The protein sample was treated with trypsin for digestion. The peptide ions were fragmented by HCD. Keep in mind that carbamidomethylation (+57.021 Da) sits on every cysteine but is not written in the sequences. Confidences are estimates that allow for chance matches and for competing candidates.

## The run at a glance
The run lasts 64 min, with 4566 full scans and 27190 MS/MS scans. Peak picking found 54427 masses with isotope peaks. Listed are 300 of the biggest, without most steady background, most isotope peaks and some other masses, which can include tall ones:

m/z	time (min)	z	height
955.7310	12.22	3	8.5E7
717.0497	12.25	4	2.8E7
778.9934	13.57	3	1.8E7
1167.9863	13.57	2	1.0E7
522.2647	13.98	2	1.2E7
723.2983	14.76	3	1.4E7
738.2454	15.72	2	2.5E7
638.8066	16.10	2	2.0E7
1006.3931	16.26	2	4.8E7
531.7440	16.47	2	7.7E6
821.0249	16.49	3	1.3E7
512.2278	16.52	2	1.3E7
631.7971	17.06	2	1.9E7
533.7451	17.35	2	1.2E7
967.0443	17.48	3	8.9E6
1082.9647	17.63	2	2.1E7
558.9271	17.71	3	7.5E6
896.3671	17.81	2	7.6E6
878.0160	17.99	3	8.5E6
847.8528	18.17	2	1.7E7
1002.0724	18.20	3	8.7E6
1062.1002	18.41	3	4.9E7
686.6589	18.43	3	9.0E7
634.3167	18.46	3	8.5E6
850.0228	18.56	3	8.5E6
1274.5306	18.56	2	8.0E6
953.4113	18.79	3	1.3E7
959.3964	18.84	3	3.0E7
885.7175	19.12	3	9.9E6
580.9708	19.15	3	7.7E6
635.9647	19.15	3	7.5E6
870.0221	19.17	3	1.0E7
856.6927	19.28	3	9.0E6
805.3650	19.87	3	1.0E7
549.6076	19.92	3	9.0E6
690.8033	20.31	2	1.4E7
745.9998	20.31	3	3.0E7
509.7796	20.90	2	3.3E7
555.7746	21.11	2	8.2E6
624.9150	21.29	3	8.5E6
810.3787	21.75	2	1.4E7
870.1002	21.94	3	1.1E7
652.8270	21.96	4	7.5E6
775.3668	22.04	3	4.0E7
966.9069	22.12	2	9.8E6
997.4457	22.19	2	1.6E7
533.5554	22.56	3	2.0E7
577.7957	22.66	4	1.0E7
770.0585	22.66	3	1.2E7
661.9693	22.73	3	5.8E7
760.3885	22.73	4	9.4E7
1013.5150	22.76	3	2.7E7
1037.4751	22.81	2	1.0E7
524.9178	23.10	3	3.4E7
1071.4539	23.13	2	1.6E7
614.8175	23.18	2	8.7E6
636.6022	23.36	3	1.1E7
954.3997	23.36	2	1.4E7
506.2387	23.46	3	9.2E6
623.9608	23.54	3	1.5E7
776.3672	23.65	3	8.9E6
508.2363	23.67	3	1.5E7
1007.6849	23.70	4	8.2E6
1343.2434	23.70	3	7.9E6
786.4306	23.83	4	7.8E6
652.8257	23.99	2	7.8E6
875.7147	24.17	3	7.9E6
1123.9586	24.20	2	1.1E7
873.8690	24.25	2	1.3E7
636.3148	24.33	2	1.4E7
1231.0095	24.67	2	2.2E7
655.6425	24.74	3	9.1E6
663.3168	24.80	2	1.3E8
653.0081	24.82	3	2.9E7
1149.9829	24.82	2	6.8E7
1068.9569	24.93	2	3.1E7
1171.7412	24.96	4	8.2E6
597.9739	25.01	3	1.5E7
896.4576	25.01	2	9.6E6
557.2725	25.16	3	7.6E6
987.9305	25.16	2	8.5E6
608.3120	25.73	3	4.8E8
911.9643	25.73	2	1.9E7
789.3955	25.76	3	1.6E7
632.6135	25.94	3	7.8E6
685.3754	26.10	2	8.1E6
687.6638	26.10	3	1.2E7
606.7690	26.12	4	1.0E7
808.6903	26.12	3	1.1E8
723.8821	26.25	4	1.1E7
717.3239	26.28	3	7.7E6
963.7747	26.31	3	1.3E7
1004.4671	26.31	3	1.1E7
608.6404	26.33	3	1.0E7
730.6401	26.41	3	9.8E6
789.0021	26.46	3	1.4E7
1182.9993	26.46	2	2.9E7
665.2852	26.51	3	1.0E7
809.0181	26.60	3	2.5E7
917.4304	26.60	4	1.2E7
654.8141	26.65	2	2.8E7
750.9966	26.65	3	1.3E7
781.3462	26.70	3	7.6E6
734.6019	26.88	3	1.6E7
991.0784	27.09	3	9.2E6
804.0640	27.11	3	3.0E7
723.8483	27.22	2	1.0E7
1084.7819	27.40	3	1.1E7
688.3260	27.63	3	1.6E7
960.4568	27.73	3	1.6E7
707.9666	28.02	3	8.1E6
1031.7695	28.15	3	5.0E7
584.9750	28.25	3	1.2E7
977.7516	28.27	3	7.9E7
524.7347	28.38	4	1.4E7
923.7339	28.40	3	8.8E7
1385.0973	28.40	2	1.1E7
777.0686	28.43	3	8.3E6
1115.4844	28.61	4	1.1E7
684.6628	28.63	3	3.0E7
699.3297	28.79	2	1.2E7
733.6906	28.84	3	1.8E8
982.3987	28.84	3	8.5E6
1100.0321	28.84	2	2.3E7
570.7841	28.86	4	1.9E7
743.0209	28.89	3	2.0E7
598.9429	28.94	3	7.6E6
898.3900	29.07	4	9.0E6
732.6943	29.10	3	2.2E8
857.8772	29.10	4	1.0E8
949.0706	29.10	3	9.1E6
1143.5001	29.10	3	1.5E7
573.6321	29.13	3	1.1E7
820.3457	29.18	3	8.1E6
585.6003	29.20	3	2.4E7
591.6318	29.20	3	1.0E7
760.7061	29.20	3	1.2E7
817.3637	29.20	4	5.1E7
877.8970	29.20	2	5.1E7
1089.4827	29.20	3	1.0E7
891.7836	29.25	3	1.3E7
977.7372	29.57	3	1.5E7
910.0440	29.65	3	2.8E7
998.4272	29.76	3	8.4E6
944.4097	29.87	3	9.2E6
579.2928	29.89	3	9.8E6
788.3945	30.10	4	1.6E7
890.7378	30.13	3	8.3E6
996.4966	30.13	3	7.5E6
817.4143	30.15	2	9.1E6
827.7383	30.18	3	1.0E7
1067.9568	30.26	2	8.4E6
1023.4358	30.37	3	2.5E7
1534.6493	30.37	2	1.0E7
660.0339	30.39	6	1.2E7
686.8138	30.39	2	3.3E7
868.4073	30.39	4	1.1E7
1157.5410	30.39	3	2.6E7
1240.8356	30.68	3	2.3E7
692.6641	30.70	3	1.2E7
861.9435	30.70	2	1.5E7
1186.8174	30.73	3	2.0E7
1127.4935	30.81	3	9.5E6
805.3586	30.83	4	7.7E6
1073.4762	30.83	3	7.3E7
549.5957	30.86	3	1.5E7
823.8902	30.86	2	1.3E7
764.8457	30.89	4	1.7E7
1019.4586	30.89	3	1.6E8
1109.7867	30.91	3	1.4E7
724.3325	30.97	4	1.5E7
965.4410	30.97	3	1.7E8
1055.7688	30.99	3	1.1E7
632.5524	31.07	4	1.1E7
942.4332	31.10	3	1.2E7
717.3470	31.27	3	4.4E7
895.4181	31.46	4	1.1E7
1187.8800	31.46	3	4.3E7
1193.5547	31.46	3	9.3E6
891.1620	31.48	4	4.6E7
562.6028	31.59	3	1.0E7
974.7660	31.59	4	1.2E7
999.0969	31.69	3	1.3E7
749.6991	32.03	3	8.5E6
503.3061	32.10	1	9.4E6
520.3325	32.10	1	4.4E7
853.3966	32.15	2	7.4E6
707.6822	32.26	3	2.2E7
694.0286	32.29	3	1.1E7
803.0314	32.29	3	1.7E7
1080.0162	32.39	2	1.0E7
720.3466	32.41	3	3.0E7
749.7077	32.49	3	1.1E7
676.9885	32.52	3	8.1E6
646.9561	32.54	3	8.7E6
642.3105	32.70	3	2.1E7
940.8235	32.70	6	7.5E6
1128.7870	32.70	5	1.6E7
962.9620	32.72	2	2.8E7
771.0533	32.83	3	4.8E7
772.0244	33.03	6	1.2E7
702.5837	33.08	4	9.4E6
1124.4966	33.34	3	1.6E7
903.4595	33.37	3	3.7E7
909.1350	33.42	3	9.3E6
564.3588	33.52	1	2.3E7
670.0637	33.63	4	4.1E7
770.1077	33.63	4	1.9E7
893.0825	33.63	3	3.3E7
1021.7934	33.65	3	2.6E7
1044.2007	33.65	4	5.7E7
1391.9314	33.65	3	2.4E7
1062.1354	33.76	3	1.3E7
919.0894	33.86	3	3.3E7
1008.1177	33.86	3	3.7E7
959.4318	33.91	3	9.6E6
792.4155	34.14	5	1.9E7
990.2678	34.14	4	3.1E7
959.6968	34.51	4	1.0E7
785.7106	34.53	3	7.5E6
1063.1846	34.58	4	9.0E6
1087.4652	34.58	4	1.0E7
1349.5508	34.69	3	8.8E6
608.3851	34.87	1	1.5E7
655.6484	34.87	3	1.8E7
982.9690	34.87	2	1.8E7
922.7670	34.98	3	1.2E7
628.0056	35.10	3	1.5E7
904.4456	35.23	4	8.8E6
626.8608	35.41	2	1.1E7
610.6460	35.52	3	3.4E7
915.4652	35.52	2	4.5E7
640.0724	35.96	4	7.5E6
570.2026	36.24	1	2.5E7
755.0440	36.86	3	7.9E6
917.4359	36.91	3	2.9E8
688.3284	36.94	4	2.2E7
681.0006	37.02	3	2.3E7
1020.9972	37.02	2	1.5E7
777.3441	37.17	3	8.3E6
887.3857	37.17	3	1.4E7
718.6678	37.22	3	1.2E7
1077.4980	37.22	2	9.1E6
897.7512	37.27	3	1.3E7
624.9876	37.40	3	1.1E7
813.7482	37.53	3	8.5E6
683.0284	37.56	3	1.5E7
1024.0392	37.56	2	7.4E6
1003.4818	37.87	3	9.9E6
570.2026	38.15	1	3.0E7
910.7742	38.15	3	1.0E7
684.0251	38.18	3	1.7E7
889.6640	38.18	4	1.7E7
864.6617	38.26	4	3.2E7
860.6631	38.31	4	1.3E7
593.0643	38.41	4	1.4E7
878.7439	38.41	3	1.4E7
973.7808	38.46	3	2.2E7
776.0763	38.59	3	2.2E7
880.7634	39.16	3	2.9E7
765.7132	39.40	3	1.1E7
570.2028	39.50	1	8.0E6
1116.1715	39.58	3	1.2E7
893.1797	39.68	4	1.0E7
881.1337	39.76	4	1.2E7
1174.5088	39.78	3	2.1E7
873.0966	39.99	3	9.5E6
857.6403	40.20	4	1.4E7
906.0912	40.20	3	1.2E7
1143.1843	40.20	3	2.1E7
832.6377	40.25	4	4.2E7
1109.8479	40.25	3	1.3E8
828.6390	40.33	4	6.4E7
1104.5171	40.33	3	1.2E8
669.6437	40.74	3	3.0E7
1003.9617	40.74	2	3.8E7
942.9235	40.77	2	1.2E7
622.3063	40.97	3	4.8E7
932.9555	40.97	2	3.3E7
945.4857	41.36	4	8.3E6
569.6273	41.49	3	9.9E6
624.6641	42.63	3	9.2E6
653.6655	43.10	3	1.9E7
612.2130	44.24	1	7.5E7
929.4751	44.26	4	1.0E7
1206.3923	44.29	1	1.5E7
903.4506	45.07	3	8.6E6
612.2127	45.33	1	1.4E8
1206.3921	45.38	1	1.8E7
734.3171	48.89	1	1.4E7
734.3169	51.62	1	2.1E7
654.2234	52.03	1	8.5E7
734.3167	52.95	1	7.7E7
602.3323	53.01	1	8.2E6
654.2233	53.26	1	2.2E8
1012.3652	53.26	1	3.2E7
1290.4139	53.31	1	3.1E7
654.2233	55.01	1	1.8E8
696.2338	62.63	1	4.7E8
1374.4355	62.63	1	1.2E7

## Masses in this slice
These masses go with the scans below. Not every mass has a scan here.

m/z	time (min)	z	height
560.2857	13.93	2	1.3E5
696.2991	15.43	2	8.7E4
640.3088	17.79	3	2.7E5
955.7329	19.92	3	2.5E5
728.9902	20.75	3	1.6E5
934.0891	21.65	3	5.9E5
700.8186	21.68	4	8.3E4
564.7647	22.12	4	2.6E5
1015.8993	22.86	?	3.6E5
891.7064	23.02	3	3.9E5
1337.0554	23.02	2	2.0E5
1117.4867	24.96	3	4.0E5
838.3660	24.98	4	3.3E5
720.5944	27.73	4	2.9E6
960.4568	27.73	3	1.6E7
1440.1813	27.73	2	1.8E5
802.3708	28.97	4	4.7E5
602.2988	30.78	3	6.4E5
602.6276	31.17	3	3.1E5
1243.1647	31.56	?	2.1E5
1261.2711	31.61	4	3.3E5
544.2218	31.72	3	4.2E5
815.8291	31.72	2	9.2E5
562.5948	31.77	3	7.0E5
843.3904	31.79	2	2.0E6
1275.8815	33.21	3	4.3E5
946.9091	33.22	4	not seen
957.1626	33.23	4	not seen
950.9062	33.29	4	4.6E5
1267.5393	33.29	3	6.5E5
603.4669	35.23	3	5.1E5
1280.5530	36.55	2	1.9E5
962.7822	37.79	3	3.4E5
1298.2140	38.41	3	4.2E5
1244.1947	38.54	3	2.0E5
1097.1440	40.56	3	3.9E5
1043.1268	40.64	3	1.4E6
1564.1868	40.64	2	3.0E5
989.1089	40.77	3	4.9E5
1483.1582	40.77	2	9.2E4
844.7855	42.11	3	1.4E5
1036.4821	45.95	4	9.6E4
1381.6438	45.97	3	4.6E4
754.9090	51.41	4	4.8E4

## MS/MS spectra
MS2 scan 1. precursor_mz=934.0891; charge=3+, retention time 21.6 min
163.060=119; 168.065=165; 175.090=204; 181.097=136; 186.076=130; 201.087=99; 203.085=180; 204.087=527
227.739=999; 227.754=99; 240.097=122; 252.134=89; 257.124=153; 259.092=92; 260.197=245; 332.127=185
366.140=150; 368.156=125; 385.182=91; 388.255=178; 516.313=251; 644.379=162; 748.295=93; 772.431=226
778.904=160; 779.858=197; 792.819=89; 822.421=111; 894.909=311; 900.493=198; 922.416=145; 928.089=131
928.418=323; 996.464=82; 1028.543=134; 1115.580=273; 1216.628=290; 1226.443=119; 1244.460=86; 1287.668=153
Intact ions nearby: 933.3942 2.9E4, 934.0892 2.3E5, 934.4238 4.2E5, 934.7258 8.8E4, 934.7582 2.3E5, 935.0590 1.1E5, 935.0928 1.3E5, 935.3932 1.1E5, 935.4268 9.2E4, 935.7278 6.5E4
Sequence: MAEESSSSSSSSSPTAATSQQQQQQLK
Chance of being right: 0.99
Matched peaks: y2 (260.197), y3 (388.255), y4 (516.313), y5 (644.379), y6 (772.431), y7 (900.493), y8 (1028.543), y9 (1115.580), y10 (1216.628), y11 (1287.668), y14(2+) (778.904), y15(2+) (822.421), b2 (203.085), b3 (332.127), b13 (1244.460), b13-H2O (1226.443), a2 (175.090), precursor-H2O(3+) (928.089), precursor-NH3(3+) (928.418), int AE (201.087), int QQ (257.124), int EE (259.092), int QQQ (385.182)

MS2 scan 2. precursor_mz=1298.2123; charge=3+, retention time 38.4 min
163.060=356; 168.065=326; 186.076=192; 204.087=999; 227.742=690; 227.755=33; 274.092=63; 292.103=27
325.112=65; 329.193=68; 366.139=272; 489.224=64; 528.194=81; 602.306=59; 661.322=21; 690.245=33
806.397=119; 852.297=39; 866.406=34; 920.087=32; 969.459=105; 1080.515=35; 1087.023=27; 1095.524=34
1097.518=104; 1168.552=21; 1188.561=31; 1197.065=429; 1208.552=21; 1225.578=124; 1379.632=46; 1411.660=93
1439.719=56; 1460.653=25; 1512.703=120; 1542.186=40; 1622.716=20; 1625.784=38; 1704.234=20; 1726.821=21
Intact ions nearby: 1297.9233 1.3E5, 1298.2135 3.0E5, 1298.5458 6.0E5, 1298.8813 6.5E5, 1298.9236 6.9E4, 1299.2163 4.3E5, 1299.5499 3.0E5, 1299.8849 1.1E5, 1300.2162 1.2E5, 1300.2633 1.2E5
Sequence: VYNSTLTWQQYGFLCGPR carrying about 1703 Da of N-glycan of unsettled composition
Chance of being right: 0.90
Matched peaks: y3 (329.193), y4 (489.224), y5 (602.306), y7 (806.397), y8 (969.459), y9 (1097.518), y10 (1225.578), y11 (1411.660), y12 (1512.703), y13 (1625.784), y14 (1726.821), y10-NH3 (1208.552), b6-NH3 (661.322), ox HexNAc-2H2O (168.065), ox HexNAc-H2O (186.076), ox HexNAc (204.087), ox HexHexNAc (366.139), ox Hex2HexNAc (528.194), Y3(3+) (920.087), Y0(2+) (1095.524), Y1(2+) (1197.065), Y3(2+) (1379.632), Y4(2+) (1460.653)

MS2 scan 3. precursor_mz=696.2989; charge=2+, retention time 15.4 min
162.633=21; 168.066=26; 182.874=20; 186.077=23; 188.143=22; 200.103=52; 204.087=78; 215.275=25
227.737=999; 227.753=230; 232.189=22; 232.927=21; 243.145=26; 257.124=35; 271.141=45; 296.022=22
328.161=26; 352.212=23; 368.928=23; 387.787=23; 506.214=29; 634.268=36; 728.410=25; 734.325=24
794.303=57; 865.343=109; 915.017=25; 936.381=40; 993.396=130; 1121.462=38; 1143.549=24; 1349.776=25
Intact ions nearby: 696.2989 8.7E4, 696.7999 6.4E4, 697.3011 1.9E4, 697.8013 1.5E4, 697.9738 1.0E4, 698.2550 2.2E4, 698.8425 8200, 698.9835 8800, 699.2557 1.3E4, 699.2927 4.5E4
Sequence: AAGAQGAACGAGCNR
Chance of being right: 0.99
Matched peaks: y4 (506.214), y6 (634.268), y7 (794.303), y8 (865.343), y9 (936.381), y10 (993.396), y11 (1121.462), b3 (200.103), b4 (271.141), a4 (243.145), int GAQ (257.124), int AGAQ (328.161)

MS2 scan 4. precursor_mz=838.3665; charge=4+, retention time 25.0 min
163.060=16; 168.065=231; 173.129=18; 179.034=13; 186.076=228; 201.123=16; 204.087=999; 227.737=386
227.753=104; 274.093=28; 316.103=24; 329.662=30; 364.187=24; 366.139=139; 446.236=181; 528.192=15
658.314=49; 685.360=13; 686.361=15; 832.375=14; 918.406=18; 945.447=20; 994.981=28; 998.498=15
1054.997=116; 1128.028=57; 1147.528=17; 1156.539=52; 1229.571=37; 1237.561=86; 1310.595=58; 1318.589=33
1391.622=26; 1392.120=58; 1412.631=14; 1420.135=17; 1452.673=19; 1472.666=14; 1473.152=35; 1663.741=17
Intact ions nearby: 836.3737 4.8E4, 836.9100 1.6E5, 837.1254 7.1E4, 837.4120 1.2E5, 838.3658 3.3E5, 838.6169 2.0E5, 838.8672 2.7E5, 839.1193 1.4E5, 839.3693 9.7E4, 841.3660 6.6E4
Sequence: TVYLHAN(+1444.53)QTGYPDPSSR
Chance of being right: 0.90
Matched peaks: y4 (446.236), y6 (658.314), y6(2+) (329.662), b2 (201.123), b3 (364.187), b6 (685.360), a2 (173.129), ox HexNAc-2H2O (168.065), ox HexNAc-H2O (186.076), ox HexNAc (204.087), ox HexHexNAc (366.139), ox Hex2HexNAc (528.192), Y1(2+) (1054.997), Y1+Fuc(2+) (1128.028), Y2(2+) (1156.539), Y2+Fuc(2+) (1229.571), Y3(2+) (1237.561), Y4(2+) (1318.589)

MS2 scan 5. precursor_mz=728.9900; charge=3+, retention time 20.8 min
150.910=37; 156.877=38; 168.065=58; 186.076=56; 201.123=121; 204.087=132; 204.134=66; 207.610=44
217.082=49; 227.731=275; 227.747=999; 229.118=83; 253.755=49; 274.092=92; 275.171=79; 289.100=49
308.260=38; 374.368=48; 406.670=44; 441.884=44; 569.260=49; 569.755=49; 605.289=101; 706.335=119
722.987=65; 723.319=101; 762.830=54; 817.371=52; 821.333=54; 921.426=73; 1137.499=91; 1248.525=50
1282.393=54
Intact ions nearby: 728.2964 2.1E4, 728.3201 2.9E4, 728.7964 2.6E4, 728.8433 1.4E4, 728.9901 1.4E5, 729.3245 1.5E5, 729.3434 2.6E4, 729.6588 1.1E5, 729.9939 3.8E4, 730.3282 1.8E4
Sequence: VETTTECVQTDSQTDSQAGK
Chance of being right: 0.90
Matched peaks: y2 (204.134), y3 (275.171), y6 (605.289), y7 (706.335), y9 (921.426), y11 (1137.499), y14(2+) (762.830), b2 (229.118), b7 (821.333), y8-NH3 (817.371), y12-NH3 (1248.525), a2 (201.123), precursor-H2O(3+) (722.987), precursor-NH3(3+) (723.319)

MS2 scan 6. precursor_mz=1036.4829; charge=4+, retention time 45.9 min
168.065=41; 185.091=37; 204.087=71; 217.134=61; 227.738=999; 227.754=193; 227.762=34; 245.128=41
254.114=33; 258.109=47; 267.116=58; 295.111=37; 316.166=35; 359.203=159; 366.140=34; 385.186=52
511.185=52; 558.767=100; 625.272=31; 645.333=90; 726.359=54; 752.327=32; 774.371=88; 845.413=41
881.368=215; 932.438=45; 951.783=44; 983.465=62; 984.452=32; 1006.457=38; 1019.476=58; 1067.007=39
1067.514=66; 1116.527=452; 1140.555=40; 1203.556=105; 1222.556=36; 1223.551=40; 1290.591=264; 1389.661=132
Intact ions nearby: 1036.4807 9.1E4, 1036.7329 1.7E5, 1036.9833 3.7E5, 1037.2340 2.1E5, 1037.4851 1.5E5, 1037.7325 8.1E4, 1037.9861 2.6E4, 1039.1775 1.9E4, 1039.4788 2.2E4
Sequence: MYTDIQEPMLNAAQEQFGGNPFASLVSSPSSAEGTQPSR
Chance of being right: 0.90
Matched peaks: y3 (359.203), y6 (645.333), y7 (774.371), y8 (845.413), y9 (932.438), y10 (1019.476), y11 (1116.527), y11(2+) (558.767), y12 (1203.556), y13 (1290.591), y14 (1389.661), y22(2+) (1067.007), y23(2+) (1140.555), b2 (295.111), b4 (511.185), b6 (752.327), b7 (881.368), b10 (1222.556), y2-NH3 (245.128), a2 (267.116), int SP (185.091), int QE (258.109), int PFA (316.166), y22(2+)+i (1067.514), b10+i (1223.551)

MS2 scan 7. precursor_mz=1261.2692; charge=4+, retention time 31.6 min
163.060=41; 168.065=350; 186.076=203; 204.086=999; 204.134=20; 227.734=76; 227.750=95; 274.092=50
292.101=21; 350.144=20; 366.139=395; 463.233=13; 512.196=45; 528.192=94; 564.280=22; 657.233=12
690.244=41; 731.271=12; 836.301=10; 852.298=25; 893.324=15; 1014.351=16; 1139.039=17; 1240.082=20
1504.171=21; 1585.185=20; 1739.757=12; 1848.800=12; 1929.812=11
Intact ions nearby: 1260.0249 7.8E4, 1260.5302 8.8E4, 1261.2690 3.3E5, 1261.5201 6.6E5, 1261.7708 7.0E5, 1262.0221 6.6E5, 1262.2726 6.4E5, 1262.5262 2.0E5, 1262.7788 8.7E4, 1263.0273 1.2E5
Sequence: none found

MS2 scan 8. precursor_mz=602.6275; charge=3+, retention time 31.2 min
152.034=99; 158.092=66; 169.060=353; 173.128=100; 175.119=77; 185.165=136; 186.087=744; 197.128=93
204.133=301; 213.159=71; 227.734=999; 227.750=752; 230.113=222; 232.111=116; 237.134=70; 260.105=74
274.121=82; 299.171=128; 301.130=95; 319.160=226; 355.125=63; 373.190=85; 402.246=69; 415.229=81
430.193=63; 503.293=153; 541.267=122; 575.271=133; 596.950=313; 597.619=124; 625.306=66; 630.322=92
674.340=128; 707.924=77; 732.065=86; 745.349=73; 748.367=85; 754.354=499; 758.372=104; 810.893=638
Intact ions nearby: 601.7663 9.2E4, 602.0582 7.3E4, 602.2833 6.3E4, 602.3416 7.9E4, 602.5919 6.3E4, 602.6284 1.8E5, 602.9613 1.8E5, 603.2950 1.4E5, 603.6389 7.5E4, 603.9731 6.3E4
Sequence: GQICVVHYTGMLQN(+0.98)GK
Chance of being right: 0.90
Matched peaks: y2 (204.133), y3 (319.160), y7 (748.367), y10(2+) (575.271), y12(2+) (674.340), y13(2+) (754.354), y14(2+) (810.893), b2 (186.087), b3 (299.171), y4-NH3 (430.193), y13-H2O(2+) (745.349), b2-NH3 (169.060), a2 (158.092), precursor-NH3(3+) (596.950), int CV-CO (232.111), int VH (237.134), int CV (260.105), int IC (274.121), int HY (301.130), int ICV (373.190)

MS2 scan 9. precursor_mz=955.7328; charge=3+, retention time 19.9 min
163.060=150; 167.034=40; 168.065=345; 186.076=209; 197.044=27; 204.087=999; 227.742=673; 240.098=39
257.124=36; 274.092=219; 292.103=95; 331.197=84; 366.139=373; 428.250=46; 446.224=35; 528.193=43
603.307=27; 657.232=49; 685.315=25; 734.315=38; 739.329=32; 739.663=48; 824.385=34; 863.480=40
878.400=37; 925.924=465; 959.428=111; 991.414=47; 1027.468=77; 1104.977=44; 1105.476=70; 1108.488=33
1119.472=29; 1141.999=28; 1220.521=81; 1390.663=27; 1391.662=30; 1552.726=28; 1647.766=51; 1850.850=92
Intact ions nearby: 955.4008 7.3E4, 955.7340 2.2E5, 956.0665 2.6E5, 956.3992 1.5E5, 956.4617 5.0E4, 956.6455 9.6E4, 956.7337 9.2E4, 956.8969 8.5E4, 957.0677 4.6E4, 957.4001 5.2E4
Sequence: VTNLTQEQCQDPSK plus an N-glycan near 1216 Da; its composition is open, taking the precursor as the M+1 isotope peak
Chance of being right: 0.90
Matched peaks: y3 (331.197), y4 (446.224), y6 (734.315), y8 (991.414), y9 (1119.472), y10 (1220.521), b4 (428.250), ox HexNAc-2H2O (168.065), ox HexNAc-H2O (186.076), ox HexNAc (204.087), ox HexHexNAc (366.139), ox Hex2HexNAc (528.193), Y2(3+) (685.315), Y3(3+) (739.329), Y0(2+) (824.385), Y1(2+) (925.924), Y2(2+) (1027.468), Y3(2+) (1108.488), Y0 (1647.766), Y1 (1850.850), Y3(3+)+i (739.663)

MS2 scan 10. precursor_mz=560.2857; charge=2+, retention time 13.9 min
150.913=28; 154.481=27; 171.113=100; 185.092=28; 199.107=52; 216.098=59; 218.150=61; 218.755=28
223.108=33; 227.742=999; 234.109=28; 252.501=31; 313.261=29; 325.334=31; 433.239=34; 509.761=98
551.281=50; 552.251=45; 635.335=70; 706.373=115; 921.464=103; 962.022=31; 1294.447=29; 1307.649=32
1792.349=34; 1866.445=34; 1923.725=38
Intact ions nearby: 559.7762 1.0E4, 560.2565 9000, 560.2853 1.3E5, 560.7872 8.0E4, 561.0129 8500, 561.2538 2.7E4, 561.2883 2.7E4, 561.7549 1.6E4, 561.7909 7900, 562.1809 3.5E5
Sequence: TPSQATTSQAK
Chance of being right: 0.99
Matched peaks: y2 (218.150), y4 (433.239), y6 (635.335), y7 (706.373), y9 (921.464), y10(2+) (509.761), b2 (199.107), a2 (171.113), precursor-H2O(2+) (551.281)

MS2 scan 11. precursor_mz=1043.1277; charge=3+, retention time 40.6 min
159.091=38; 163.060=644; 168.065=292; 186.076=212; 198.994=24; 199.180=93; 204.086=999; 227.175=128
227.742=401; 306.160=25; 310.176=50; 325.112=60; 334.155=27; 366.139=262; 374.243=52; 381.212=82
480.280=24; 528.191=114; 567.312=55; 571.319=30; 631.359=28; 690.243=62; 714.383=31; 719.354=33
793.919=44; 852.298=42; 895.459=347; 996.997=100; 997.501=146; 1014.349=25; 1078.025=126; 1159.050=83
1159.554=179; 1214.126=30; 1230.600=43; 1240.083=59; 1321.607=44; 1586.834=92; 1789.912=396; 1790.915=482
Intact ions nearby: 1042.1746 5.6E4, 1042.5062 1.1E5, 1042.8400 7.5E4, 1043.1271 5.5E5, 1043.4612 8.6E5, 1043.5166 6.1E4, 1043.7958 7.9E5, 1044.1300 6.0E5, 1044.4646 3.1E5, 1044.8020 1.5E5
Sequence: ILFWAQN(+1540.53)FSVAYK
Chance of being right: 0.90
Matched peaks: y2 (310.176), y3 (381.212), y4 (480.280), y5 (567.312), y6 (714.383), b2 (227.175), b3 (374.243), b5 (631.359), a2 (199.180), ox HexNAc-2H2O (168.065), ox HexNAc-H2O (186.076), ox HexNAc (204.086), ox HexHexNAc (366.139), ox Hex2HexNAc (528.191), Y0(2+) (793.919), Y1(2+) (895.459), Y2(2+) (996.997), Y3(2+) (1078.025), Y4(2+) (1159.050), Y5(2+) (1240.083), Y0 (1586.834), Y1 (1789.912), int FW-CO (306.160), int FW (334.155), imm. W (159.091), Y2(2+)+i (997.501), Y4(2+)+i (1159.554), Y1+i (1790.915)

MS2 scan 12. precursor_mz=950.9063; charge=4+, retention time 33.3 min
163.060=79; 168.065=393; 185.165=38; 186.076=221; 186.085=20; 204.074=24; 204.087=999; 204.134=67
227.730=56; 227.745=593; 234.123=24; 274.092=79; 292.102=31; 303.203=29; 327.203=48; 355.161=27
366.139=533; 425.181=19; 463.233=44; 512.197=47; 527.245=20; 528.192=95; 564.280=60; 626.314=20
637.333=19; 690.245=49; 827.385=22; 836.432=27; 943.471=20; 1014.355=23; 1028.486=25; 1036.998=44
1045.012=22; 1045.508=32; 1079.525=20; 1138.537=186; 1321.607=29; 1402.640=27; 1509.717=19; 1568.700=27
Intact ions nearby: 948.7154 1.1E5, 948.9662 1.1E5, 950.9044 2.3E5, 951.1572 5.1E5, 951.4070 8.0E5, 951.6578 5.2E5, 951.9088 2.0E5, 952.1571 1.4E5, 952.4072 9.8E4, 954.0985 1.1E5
Sequence: VINFYAGANQSMNVTCVGK plus an N-glycan near 1728 Da; its composition is open
Chance of being right: 0.90
Matched peaks: y2 (204.134), y3 (303.203), y4 (463.233), y5 (564.280), b3 (327.203), b5 (637.333), b8 (836.432), b14 (1509.717), a2 (185.165), ox HexNAc-2H2O (168.065), ox HexNAc-H2O (186.076), ox HexNAc (204.087), ox HexHexNAc (366.139), ox HexHexNAcFuc (512.197), ox Hex2HexNAc (528.192), Y0(2+) (1036.998), Y1(2+) (1138.537), int AN (186.085), int NFY (425.181)

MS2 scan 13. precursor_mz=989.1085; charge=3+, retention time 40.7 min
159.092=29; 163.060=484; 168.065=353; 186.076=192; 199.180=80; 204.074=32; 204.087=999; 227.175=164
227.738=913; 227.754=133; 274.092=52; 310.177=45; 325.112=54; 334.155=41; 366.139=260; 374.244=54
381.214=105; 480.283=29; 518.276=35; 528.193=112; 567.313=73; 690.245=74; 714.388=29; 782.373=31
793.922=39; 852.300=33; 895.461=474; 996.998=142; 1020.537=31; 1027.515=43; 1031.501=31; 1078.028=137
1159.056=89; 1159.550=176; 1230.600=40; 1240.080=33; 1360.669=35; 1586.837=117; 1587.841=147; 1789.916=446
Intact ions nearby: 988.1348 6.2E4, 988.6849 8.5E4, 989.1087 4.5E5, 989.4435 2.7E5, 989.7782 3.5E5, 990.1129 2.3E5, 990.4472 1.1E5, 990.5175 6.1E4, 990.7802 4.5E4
Sequence: ILFWAQN(+1378.48)FSVAYK
Chance of being right: 0.90
Matched peaks: y2 (310.177), y3 (381.214), y4 (480.283), y5 (567.313), y6 (714.388), y9 (1027.515), y11 (1360.669), b2 (227.175), b3 (374.244), b8 (1020.537), a2 (199.180), ox HexNAc-2H2O (168.065), ox HexNAc-H2O (186.076), ox HexNAc (204.087), ox HexHexNAc (366.139), ox Hex2HexNAc (528.193), Y0(2+) (793.922), Y1(2+) (895.461), Y2(2+) (996.998), Y3(2+) (1078.028), Y4(2+) (1159.056), Y5(2+) (1240.080), Y0 (1586.837), Y1 (1789.916), int FW (334.155), int LFWA (518.276), imm. W (159.092), Y4(2+)+i (1159.550), Y0+i (1587.841)

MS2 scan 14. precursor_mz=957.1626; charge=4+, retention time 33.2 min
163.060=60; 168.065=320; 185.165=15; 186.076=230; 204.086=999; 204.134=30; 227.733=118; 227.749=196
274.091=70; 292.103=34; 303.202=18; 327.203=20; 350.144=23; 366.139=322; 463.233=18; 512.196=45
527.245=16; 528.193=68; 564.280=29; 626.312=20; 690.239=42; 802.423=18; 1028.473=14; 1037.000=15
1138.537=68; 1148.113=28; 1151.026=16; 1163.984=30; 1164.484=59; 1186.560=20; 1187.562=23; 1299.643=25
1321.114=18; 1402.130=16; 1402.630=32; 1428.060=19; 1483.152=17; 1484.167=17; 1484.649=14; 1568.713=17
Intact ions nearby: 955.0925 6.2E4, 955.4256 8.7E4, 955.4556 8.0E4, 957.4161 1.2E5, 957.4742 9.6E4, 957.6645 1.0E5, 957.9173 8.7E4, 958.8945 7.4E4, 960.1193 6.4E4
Sequence: VINFYAGANQSMNVTCVGK carrying about 1753 Da of N-glycan of unsettled composition
Chance of being right: 0.90
Matched peaks: y2 (204.134), y3 (303.202), y4 (463.233), y5 (564.280), b3 (327.203), a2 (185.165), ox HexNAc-2H2O (168.065), ox HexNAc-H2O (186.076), ox HexNAc (204.086), ox HexHexNAc (366.139), ox HexHexNAcFuc (512.196), ox Hex2HexNAc (528.193), Y0(2+) (1037.000), Y1(2+) (1138.537), Y3(2+) (1321.114), Y4(2+) (1402.130), Y5(2+) (1483.152), Y4(2+)+i (1402.630)

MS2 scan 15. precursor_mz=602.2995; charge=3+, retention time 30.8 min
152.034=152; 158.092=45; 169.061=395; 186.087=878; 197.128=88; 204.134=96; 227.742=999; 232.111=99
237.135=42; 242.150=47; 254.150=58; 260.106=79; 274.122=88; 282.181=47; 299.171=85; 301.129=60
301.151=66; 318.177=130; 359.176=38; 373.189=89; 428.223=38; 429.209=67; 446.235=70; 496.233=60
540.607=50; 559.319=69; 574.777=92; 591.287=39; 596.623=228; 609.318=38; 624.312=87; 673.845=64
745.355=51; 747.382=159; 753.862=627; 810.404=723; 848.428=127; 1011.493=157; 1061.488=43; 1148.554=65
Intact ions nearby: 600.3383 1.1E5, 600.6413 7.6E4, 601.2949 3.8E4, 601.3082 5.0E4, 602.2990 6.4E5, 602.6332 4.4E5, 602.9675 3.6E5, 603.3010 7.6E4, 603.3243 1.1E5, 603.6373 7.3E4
Relative to scan 8, the neutral mass is about 0.98 Da lighter. Shared peaks include that scan's b2, b3 and y2. Shifted by that mass, divided by the ion's charge: that scan's y3 to 318.177, y7 to 747.382, y10(2+) to 574.777, y12(2+) to 673.845, y13(2+) to 753.862.
Sequence: GQICVVHYTGMLQNGK
Chance of being right: 0.99
Matched peaks: y2 (204.134), y3 (318.177), y4 (446.235), y5 (559.319), y7 (747.382), y8 (848.428), y9 (1011.493), y10 (1148.554), y10(2+) (574.777), y11(2+) (624.312), y12(2+) (673.845), y13(2+) (753.862), y14(2+) (810.404), y14(3+) (540.607), b2 (186.087), b3 (299.171), y3-NH3 (301.151), y4-H2O (428.223), y4-NH3 (429.209), y13-NH3(2+) (745.355), b2-NH3 (169.061), a2 (158.092), precursor-NH3(3+) (596.623), int CV-CO (232.111), int VH (237.135), int QI (242.150), int CV (260.106), int IC (274.122), int HY (301.129), int CVV (359.176), int ICV (373.189), int CVVH (496.233)

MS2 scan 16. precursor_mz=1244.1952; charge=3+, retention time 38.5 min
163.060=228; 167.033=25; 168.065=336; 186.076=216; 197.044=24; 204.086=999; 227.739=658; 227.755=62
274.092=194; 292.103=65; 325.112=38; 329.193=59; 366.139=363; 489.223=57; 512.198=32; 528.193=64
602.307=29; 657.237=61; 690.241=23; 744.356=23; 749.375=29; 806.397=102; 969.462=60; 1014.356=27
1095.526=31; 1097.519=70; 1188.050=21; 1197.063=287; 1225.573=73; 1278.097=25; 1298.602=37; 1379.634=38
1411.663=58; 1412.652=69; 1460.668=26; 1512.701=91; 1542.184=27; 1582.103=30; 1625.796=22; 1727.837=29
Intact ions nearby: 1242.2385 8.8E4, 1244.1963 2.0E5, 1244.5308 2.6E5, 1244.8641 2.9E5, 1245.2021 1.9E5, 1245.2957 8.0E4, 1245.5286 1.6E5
Sequence: VYNSTLTWQQYGFLCGPR carrying about 1541 Da of N-glycan of unsettled composition
Chance of being right: 0.90
Matched peaks: y3 (329.193), y4 (489.223), y5 (602.307), y6 (749.375), y7 (806.397), y8 (969.462), y9 (1097.519), y10 (1225.573), y11 (1411.663), y12 (1512.701), y13 (1625.796), ox HexNAc-2H2O (168.065), ox HexNAc-H2O (186.076), ox HexNAc (204.086), ox HexHexNAc (366.139), ox Hex2HexNAc (528.193), Y0(2+) (1095.526), Y1(2+) (1197.063), Y2(2+) (1298.602), Y3(2+) (1379.634), Y4(2+) (1460.668)

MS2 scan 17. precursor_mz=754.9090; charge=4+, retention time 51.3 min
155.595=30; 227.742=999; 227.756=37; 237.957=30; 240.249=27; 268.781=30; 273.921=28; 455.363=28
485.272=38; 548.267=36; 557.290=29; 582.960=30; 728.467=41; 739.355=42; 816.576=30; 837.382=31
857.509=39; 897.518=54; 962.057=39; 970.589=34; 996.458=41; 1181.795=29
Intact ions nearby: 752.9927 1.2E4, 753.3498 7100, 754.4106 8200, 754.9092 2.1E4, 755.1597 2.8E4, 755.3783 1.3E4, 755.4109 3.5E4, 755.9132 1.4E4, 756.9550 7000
Sequence: AHVTLGCAADVQPVQTGLDLLEILQQVK
Chance of being right: 0.90
Matched peaks: y6 (728.467), y7 (857.509), y8 (970.589), y16(2+) (897.518), b7 (739.355), b10 (996.458), b11(2+) (548.267), y4-NH3 (485.272)

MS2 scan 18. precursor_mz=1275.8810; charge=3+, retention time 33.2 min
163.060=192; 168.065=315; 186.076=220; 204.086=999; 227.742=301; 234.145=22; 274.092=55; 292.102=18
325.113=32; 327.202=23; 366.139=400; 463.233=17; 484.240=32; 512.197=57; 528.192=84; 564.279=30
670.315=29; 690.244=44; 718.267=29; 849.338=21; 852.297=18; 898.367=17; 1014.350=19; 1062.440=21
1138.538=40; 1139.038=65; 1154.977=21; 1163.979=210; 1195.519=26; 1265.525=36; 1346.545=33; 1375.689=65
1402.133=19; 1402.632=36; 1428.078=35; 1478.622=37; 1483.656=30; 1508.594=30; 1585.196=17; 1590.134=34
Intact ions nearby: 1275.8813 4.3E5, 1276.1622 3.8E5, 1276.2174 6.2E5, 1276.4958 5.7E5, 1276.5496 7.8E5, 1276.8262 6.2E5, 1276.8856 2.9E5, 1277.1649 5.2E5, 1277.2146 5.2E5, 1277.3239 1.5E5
Sequence: none found

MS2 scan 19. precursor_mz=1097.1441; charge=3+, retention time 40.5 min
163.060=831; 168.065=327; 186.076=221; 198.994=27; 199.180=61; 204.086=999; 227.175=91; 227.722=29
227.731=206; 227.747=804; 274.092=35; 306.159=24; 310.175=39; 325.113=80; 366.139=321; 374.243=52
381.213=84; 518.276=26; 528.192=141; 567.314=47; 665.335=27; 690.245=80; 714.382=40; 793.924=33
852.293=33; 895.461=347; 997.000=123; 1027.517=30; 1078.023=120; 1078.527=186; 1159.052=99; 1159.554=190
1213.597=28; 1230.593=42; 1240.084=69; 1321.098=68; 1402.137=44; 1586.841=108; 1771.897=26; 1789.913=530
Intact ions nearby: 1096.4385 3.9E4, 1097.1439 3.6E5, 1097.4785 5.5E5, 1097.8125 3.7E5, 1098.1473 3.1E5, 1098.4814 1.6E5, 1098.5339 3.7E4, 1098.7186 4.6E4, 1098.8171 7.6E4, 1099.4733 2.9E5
Sequence: ILFWAQN(+1702.58)FSVAYK
Chance of being right: 0.90
Matched peaks: y2 (310.175), y3 (381.213), y5 (567.314), y6 (714.382), y9 (1027.517), y10 (1213.597), b2 (227.175), b3 (374.243), a2 (199.180), ox HexNAc-2H2O (168.065), ox HexNAc-H2O (186.076), ox HexNAc (204.086), ox HexHexNAc (366.139), ox Hex2HexNAc (528.192), Y0(2+) (793.924), Y1(2+) (895.461), Y2(2+) (997.000), Y3(2+) (1078.023), Y4(2+) (1159.052), Y5(2+) (1240.084), Y0 (1586.841), Y1 (1789.913), int LFWA (518.276), Y3(2+)+i (1078.527), Y4(2+)+i (1159.554)

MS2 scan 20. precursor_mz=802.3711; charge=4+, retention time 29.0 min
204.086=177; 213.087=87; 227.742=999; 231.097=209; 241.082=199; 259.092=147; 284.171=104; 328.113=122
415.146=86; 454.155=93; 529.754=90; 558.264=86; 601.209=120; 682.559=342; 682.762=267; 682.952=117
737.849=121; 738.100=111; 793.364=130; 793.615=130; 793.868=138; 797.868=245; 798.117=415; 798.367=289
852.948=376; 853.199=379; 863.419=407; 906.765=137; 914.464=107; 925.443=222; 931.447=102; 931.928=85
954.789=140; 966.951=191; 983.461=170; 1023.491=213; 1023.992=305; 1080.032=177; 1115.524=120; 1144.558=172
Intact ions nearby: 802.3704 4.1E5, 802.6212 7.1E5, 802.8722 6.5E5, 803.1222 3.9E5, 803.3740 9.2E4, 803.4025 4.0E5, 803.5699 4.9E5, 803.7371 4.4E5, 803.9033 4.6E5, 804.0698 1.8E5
Sequence: EESSGEGSGVEILANRPYTDGPGGNGQYTHK
Chance of being right: 0.90
Matched peaks: y2 (284.171), y10(2+) (529.754), y11 (1115.524), y11(2+) (558.264), y18(2+) (966.951), y19(2+) (1023.491), y20(2+) (1080.032), y21(2+) (1144.558), y25(3+) (863.419), y27(3+) (925.443), y29(3+) (983.461), y29(4+) (737.849), b2 (259.092), b2-H2O (241.082), b3-H2O (328.113), b4-H2O (415.146), b6-H2O (601.209), a2 (231.097), precursor-H2O(4+) (797.868), precursor-NH3(4+) (798.117), y29(4+)+i (738.100), precursor-NH3(4+)+i (798.367), y19(2+)+i (1023.992)

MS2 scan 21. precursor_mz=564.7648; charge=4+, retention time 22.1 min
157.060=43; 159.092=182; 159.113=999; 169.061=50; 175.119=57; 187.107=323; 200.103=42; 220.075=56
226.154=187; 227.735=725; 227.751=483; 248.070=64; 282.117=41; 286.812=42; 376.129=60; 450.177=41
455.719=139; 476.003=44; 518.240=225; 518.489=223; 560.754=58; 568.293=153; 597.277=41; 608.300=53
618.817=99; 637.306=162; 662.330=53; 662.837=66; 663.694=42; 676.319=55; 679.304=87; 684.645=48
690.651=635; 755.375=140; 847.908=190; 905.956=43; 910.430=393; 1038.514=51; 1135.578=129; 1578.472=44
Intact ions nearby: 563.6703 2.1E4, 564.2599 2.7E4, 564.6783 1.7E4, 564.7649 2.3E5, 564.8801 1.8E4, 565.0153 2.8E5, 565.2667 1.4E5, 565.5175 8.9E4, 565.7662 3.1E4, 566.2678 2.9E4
Sequence: SVCSQGQWSTPKPHCQVNR
Chance of being right: 0.99
Matched peaks: y1 (175.119), y5 (676.319), y7 (910.430), y7(2+) (455.719), y9 (1135.578), y9(2+) (568.293), y10(2+) (618.817), y11(2+) (662.330), y12(2+) (755.375), y14(2+) (847.908), y15(3+) (608.300), y16(3+) (637.306), y17(3+) (690.651), y17(4+) (518.240), b2 (187.107), a2 (159.113), int CS-CO (220.075), int PK (226.154), int CS (248.070), int CSQ (376.129), imm. W (159.092), y17(4+)+i (518.489), y11(2+)+i (662.837)

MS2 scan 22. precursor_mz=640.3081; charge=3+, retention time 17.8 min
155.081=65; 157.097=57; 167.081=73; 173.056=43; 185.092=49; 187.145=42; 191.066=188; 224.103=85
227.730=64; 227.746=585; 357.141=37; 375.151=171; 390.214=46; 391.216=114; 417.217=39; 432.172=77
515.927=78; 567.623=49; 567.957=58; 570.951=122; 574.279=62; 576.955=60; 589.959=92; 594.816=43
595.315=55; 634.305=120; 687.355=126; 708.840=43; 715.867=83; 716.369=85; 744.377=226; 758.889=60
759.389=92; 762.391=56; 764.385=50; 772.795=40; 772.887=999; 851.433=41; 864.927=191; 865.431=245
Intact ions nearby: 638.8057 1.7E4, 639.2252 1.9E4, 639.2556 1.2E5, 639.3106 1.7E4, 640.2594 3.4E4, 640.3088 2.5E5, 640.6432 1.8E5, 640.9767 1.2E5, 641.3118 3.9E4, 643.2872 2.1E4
Sequence: KGPGPGGPGGAGGAR(+14.02)GGAGGGPSGD
Chance of being right: 0.35
Matched peaks: y2 (191.066), y4 (375.151), y5 (432.172), b10 (762.391), b11(2+) (417.217), b15(2+) (594.816), b18(2+) (687.355), b19(2+) (715.867), b20(2+) (744.377), b21(2+) (772.887), b23(2+) (864.927), y2-H2O (173.056), y4-H2O (357.141), precursor-H2O(3+) (634.305), int GP (155.081), int PS-CO (157.097), int PS-H2O (167.081), int PS (185.092), b15(2+)+i (595.315), b19(2+)+i (716.369), b23(2+)+i (865.431)

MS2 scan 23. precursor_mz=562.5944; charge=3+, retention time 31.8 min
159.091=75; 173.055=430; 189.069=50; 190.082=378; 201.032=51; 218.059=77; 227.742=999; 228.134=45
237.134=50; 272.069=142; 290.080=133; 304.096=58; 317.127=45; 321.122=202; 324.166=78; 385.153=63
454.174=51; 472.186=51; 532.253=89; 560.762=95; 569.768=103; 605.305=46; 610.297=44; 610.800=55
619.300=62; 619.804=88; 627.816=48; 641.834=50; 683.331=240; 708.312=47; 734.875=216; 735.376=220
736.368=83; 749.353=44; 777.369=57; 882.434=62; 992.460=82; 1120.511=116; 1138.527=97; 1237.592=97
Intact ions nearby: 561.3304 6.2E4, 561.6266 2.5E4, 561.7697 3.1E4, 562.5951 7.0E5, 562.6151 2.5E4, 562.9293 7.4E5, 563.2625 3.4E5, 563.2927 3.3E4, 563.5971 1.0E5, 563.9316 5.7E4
Sequence: ECISVHVGQAGVQMGN
Chance of being right: 0.90
Matched peaks: y2 (190.082), y3 (321.122), b2 (290.080), b11 (1138.527), b11(2+) (569.768), b12 (1237.592), b12(2+) (619.300), b13(2+) (683.331), b15(2+) (777.369), y2-NH3 (173.055), y3-NH3 (304.096), b2-H2O (272.069), b3-H2O (385.153), b4-H2O (472.186), b6-H2O (708.312), b9-H2O (992.460), b10-H2O(2+) (532.253), b11-H2O (1120.511), b11-H2O(2+) (560.762), b12-H2O(2+) (610.297), int MG (189.069), int VQ (228.134), int VH (237.134), int QMG (317.127), int SVH (324.166), b12-H2O(2+)+i (610.800), b12(2+)+i (619.804)

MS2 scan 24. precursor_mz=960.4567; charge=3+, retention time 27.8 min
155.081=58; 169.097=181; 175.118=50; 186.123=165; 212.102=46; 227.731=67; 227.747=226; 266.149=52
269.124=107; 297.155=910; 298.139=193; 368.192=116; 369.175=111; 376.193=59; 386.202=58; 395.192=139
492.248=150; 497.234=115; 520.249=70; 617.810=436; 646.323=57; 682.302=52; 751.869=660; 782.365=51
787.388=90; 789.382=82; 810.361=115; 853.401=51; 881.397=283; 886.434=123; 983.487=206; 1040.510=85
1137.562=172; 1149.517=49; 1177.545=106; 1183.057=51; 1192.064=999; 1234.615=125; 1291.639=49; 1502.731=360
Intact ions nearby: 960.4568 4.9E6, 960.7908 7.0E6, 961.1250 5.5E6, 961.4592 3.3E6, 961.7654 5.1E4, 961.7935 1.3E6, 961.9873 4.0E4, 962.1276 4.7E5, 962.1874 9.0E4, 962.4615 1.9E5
Sequence: (+42.01)-SAPAQPPAEGTEGAAPGGGPPGPPPNTTSNR
Chance of being right: 0.90
Matched peaks: y1 (175.118), y3 (376.193), y7 (789.382), y7(2+) (395.192), y8 (886.434), y9 (983.487), y9(2+) (492.248), y10 (1040.510), y11 (1137.562), y12 (1234.615), y12(2+) (617.810), y13 (1291.639), y13(2+) (646.323), y16 (1502.731), y16(2+) (751.869), y17(2+) (787.388), y26(2+) (1192.064), b3 (298.139), b4 (369.175), b5 (497.234), y26-H2O(2+) (1183.057), int PG (155.081), int AP (169.097), int PN (212.102), int PPA (266.149), int PGGG (269.124), int PAQ (297.155), int APAQ (368.192)

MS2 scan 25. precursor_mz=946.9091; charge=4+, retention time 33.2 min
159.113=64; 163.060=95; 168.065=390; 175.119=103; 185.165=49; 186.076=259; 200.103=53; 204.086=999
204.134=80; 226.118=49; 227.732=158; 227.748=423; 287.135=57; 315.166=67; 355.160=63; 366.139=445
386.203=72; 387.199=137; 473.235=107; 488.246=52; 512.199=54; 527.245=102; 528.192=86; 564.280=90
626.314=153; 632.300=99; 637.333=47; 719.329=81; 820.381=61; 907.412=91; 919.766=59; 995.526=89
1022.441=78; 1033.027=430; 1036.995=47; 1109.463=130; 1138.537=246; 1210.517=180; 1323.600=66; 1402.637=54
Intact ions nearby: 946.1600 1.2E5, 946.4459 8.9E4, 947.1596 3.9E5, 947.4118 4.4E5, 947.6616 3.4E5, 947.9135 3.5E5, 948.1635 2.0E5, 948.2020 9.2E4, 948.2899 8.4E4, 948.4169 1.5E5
Sequence: no reliable match

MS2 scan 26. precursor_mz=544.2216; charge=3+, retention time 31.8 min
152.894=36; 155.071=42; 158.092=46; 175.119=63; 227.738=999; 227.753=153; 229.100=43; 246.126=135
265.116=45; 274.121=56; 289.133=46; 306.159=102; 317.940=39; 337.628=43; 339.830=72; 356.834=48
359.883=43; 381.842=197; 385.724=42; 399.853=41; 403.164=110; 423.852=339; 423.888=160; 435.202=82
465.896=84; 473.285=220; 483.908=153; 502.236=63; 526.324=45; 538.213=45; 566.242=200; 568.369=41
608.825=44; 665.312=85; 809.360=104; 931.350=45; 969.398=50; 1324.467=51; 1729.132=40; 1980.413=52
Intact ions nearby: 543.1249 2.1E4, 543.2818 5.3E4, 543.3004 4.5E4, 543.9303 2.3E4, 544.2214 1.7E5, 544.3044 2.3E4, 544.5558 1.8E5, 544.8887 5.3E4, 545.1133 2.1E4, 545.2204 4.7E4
Sequence: CIEVCCGSVMEMR
Chance of being right: 0.99
Matched peaks: y1 (175.119), y2 (306.159), y3 (435.202), y4 (566.242), y5 (665.312), y7 (809.360), y8 (969.398), b2 (274.121), b3 (403.164), b4 (502.236), y1-NH3 (158.092), y2-NH3 (289.133), a2 (246.126), precursor-H2O(3+) (538.213)

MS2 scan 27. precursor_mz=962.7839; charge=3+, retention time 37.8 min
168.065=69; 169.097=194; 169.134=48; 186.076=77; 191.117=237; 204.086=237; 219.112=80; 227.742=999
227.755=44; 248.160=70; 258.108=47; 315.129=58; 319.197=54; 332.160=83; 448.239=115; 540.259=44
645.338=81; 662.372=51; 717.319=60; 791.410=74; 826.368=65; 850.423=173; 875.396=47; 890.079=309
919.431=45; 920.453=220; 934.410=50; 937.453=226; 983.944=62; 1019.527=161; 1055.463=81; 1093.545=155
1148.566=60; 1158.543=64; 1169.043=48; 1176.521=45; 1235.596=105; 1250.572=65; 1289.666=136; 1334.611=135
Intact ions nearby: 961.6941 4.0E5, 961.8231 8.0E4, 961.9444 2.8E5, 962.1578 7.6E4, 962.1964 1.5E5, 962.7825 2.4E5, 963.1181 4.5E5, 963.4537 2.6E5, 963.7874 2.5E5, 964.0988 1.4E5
Sequence: AFPAYYTSHVQEEQSEVEETIEATK
Chance of being right: 0.99
Matched peaks: y2 (248.160), y3 (319.197), y4 (448.239), y6 (662.372), y7 (791.410), y8 (920.453), y9 (1019.527), y10 (1148.566), y11 (1235.596), y15(2+) (875.396), y20(2+) (1169.043), y21(2+) (1250.572), y23(2+) (1334.611), y23(3+) (890.079), b2 (219.112), b14(2+) (826.368), b16(2+) (934.410), b17(2+) (983.944), y6-NH3 (645.338), a2 (191.117), int PAY (332.160)

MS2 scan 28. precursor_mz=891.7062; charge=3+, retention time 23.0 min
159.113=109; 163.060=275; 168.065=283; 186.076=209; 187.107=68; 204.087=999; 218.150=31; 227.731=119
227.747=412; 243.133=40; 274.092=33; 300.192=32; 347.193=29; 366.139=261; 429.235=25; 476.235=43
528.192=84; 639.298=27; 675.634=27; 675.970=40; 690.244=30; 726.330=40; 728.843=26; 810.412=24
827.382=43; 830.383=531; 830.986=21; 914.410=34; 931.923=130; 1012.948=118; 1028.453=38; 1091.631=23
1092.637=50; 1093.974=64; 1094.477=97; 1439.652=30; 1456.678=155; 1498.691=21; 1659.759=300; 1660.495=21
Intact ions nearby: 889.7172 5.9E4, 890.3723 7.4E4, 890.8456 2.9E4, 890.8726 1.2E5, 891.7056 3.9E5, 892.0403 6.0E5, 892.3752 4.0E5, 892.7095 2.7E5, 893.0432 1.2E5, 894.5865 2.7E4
Sequence: SVLENSTSYEEAK carrying about 1216 Da of N-glycan of unsettled composition
Chance of being right: 0.90
Matched peaks: y2 (218.150), y3 (347.193), y4 (476.235), y5 (639.298), y6 (726.330), y7 (827.382), y8 (914.410), y9 (1028.453), b2 (187.107), b3 (300.192), b4 (429.235), a2 (159.113), ox HexNAc-2H2O (168.065), ox HexNAc-H2O (186.076), ox HexNAc (204.087), ox HexHexNAc (366.139), ox Hex2HexNAc (528.192), Y3(3+) (675.634), Y0(2+) (728.843), Y1(2+) (830.383), Y2(2+) (931.923), Y3(2+) (1012.948), Y4(2+) (1093.974), Y0 (1456.678), Y1 (1659.759), int LE (243.133), Y3(3+)+i (675.970), Y4(2+)+i (1094.477)

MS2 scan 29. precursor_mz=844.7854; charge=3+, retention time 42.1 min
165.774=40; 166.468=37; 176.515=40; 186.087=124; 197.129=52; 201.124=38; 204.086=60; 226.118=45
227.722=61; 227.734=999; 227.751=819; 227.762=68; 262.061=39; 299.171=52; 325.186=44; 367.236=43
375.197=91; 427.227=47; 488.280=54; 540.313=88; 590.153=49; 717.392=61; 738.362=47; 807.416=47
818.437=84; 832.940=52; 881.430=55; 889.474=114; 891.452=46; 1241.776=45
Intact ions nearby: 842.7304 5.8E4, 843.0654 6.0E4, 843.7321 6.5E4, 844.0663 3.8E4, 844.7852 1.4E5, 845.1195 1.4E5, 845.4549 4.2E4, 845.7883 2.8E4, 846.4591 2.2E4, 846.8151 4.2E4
Sequence: GQIQITINGFSISNGLATTQINNK
Chance of being right: 0.90
Matched peaks: y3 (375.197), y4 (488.280), y6 (717.392), y7 (818.437), y8 (889.474), y16(2+) (832.940), b2 (186.087), b3 (299.171), b4 (427.227), b5 (540.313), y17-NH3(2+) (881.430)

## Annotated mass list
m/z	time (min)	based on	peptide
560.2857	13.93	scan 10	TPSQATTSQAK
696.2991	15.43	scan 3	AAGAQGAACGAGCNR
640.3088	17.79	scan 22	KGPGPGGPGGAGGAR(+14.02)GGAGGGPSGD (only a guess)
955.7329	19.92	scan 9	VTNLTQEQCQDPSK carrying about 1216 Da of N-glycan of unsettled composition, taking the precursor as the M+1 isotope peak
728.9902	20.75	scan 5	VETTTECVQTDSQTDSQAGK
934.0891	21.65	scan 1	MAEESSSSSSSSSPTAATSQQQQQQLK
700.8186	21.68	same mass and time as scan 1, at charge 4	MAEESSSSSSSSSPTAATSQQQQQQLK
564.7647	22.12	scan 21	SVCSQGQWSTPKPHCQVNR
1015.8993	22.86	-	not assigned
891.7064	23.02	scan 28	SVLENSTSYEEAK carrying about 1216 Da of N-glycan of unsettled composition
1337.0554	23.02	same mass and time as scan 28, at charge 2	SVLENSTSYEEAK with an N-glycan of about 1216 Da, composition not settled
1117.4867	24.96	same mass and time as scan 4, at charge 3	TVYLHAN(+1444.53)QTGYPDPSSR
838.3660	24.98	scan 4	TVYLHAN(+1444.53)QTGYPDPSSR
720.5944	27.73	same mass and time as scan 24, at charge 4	(+42.01)-SAPAQPPAEGTEGAAPGGGPPGPPPNTTSNR
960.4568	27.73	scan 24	(+42.01)-SAPAQPPAEGTEGAAPGGGPPGPPPNTTSNR
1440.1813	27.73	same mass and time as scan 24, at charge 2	(+42.01)-SAPAQPPAEGTEGAAPGGGPPGPPPNTTSNR
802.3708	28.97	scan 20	EESSGEGSGVEILANRPYTDGPGGNGQYTHK
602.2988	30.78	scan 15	GQICVVHYTGMLQNGK
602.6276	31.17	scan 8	GQICVVHYTGMLQN(+0.98)GK
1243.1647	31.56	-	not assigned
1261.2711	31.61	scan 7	not assigned
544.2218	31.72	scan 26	CIEVCCGSVMEMR
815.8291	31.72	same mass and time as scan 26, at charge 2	CIEVCCGSVMEMR
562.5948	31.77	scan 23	ECISVHVGQAGVQMGN
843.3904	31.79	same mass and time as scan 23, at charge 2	ECISVHVGQAGVQMGN
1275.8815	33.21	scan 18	not assigned
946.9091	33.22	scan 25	not assigned
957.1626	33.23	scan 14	VINFYAGANQSMNVTCVGK carrying about 1753 Da of N-glycan of unsettled composition
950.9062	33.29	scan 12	VINFYAGANQSMNVTCVGK with an N-glycan of about 1728 Da, composition not settled
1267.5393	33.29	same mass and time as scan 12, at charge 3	VINFYAGANQSMNVTCVGK, glycosylated (about 1728 Da of glycan, composition uncertain)
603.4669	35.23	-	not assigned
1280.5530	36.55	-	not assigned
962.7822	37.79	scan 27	AFPAYYTSHVQEEQSEVEETIEATK
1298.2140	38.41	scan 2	VYNSTLTWQQYGFLCGPR, glycosylated (about 1703 Da of glycan, composition uncertain)
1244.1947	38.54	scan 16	VYNSTLTWQQYGFLCGPR carrying about 1541 Da of N-glycan of unsettled composition
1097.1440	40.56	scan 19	ILFWAQN(+1702.58)FSVAYK
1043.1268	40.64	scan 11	ILFWAQN(+1540.53)FSVAYK
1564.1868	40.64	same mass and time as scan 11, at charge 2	ILFWAQN(+1540.53)FSVAYK
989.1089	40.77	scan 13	ILFWAQN(+1378.48)FSVAYK
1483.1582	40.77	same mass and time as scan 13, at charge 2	ILFWAQN(+1378.48)FSVAYK
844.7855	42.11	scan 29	GQIQITINGFSISNGLATTQINNK
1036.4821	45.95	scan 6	MYTDIQEPMLNAAQEQFGGNPFASLVSSPSSAEGTQPSR
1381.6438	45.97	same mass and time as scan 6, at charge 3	MYTDIQEPMLNAAQEQFGGNPFASLVSSPSSAEGTQPSR
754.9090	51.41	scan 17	AHVTLGCAADVQPVQTGLDLLEILQQVK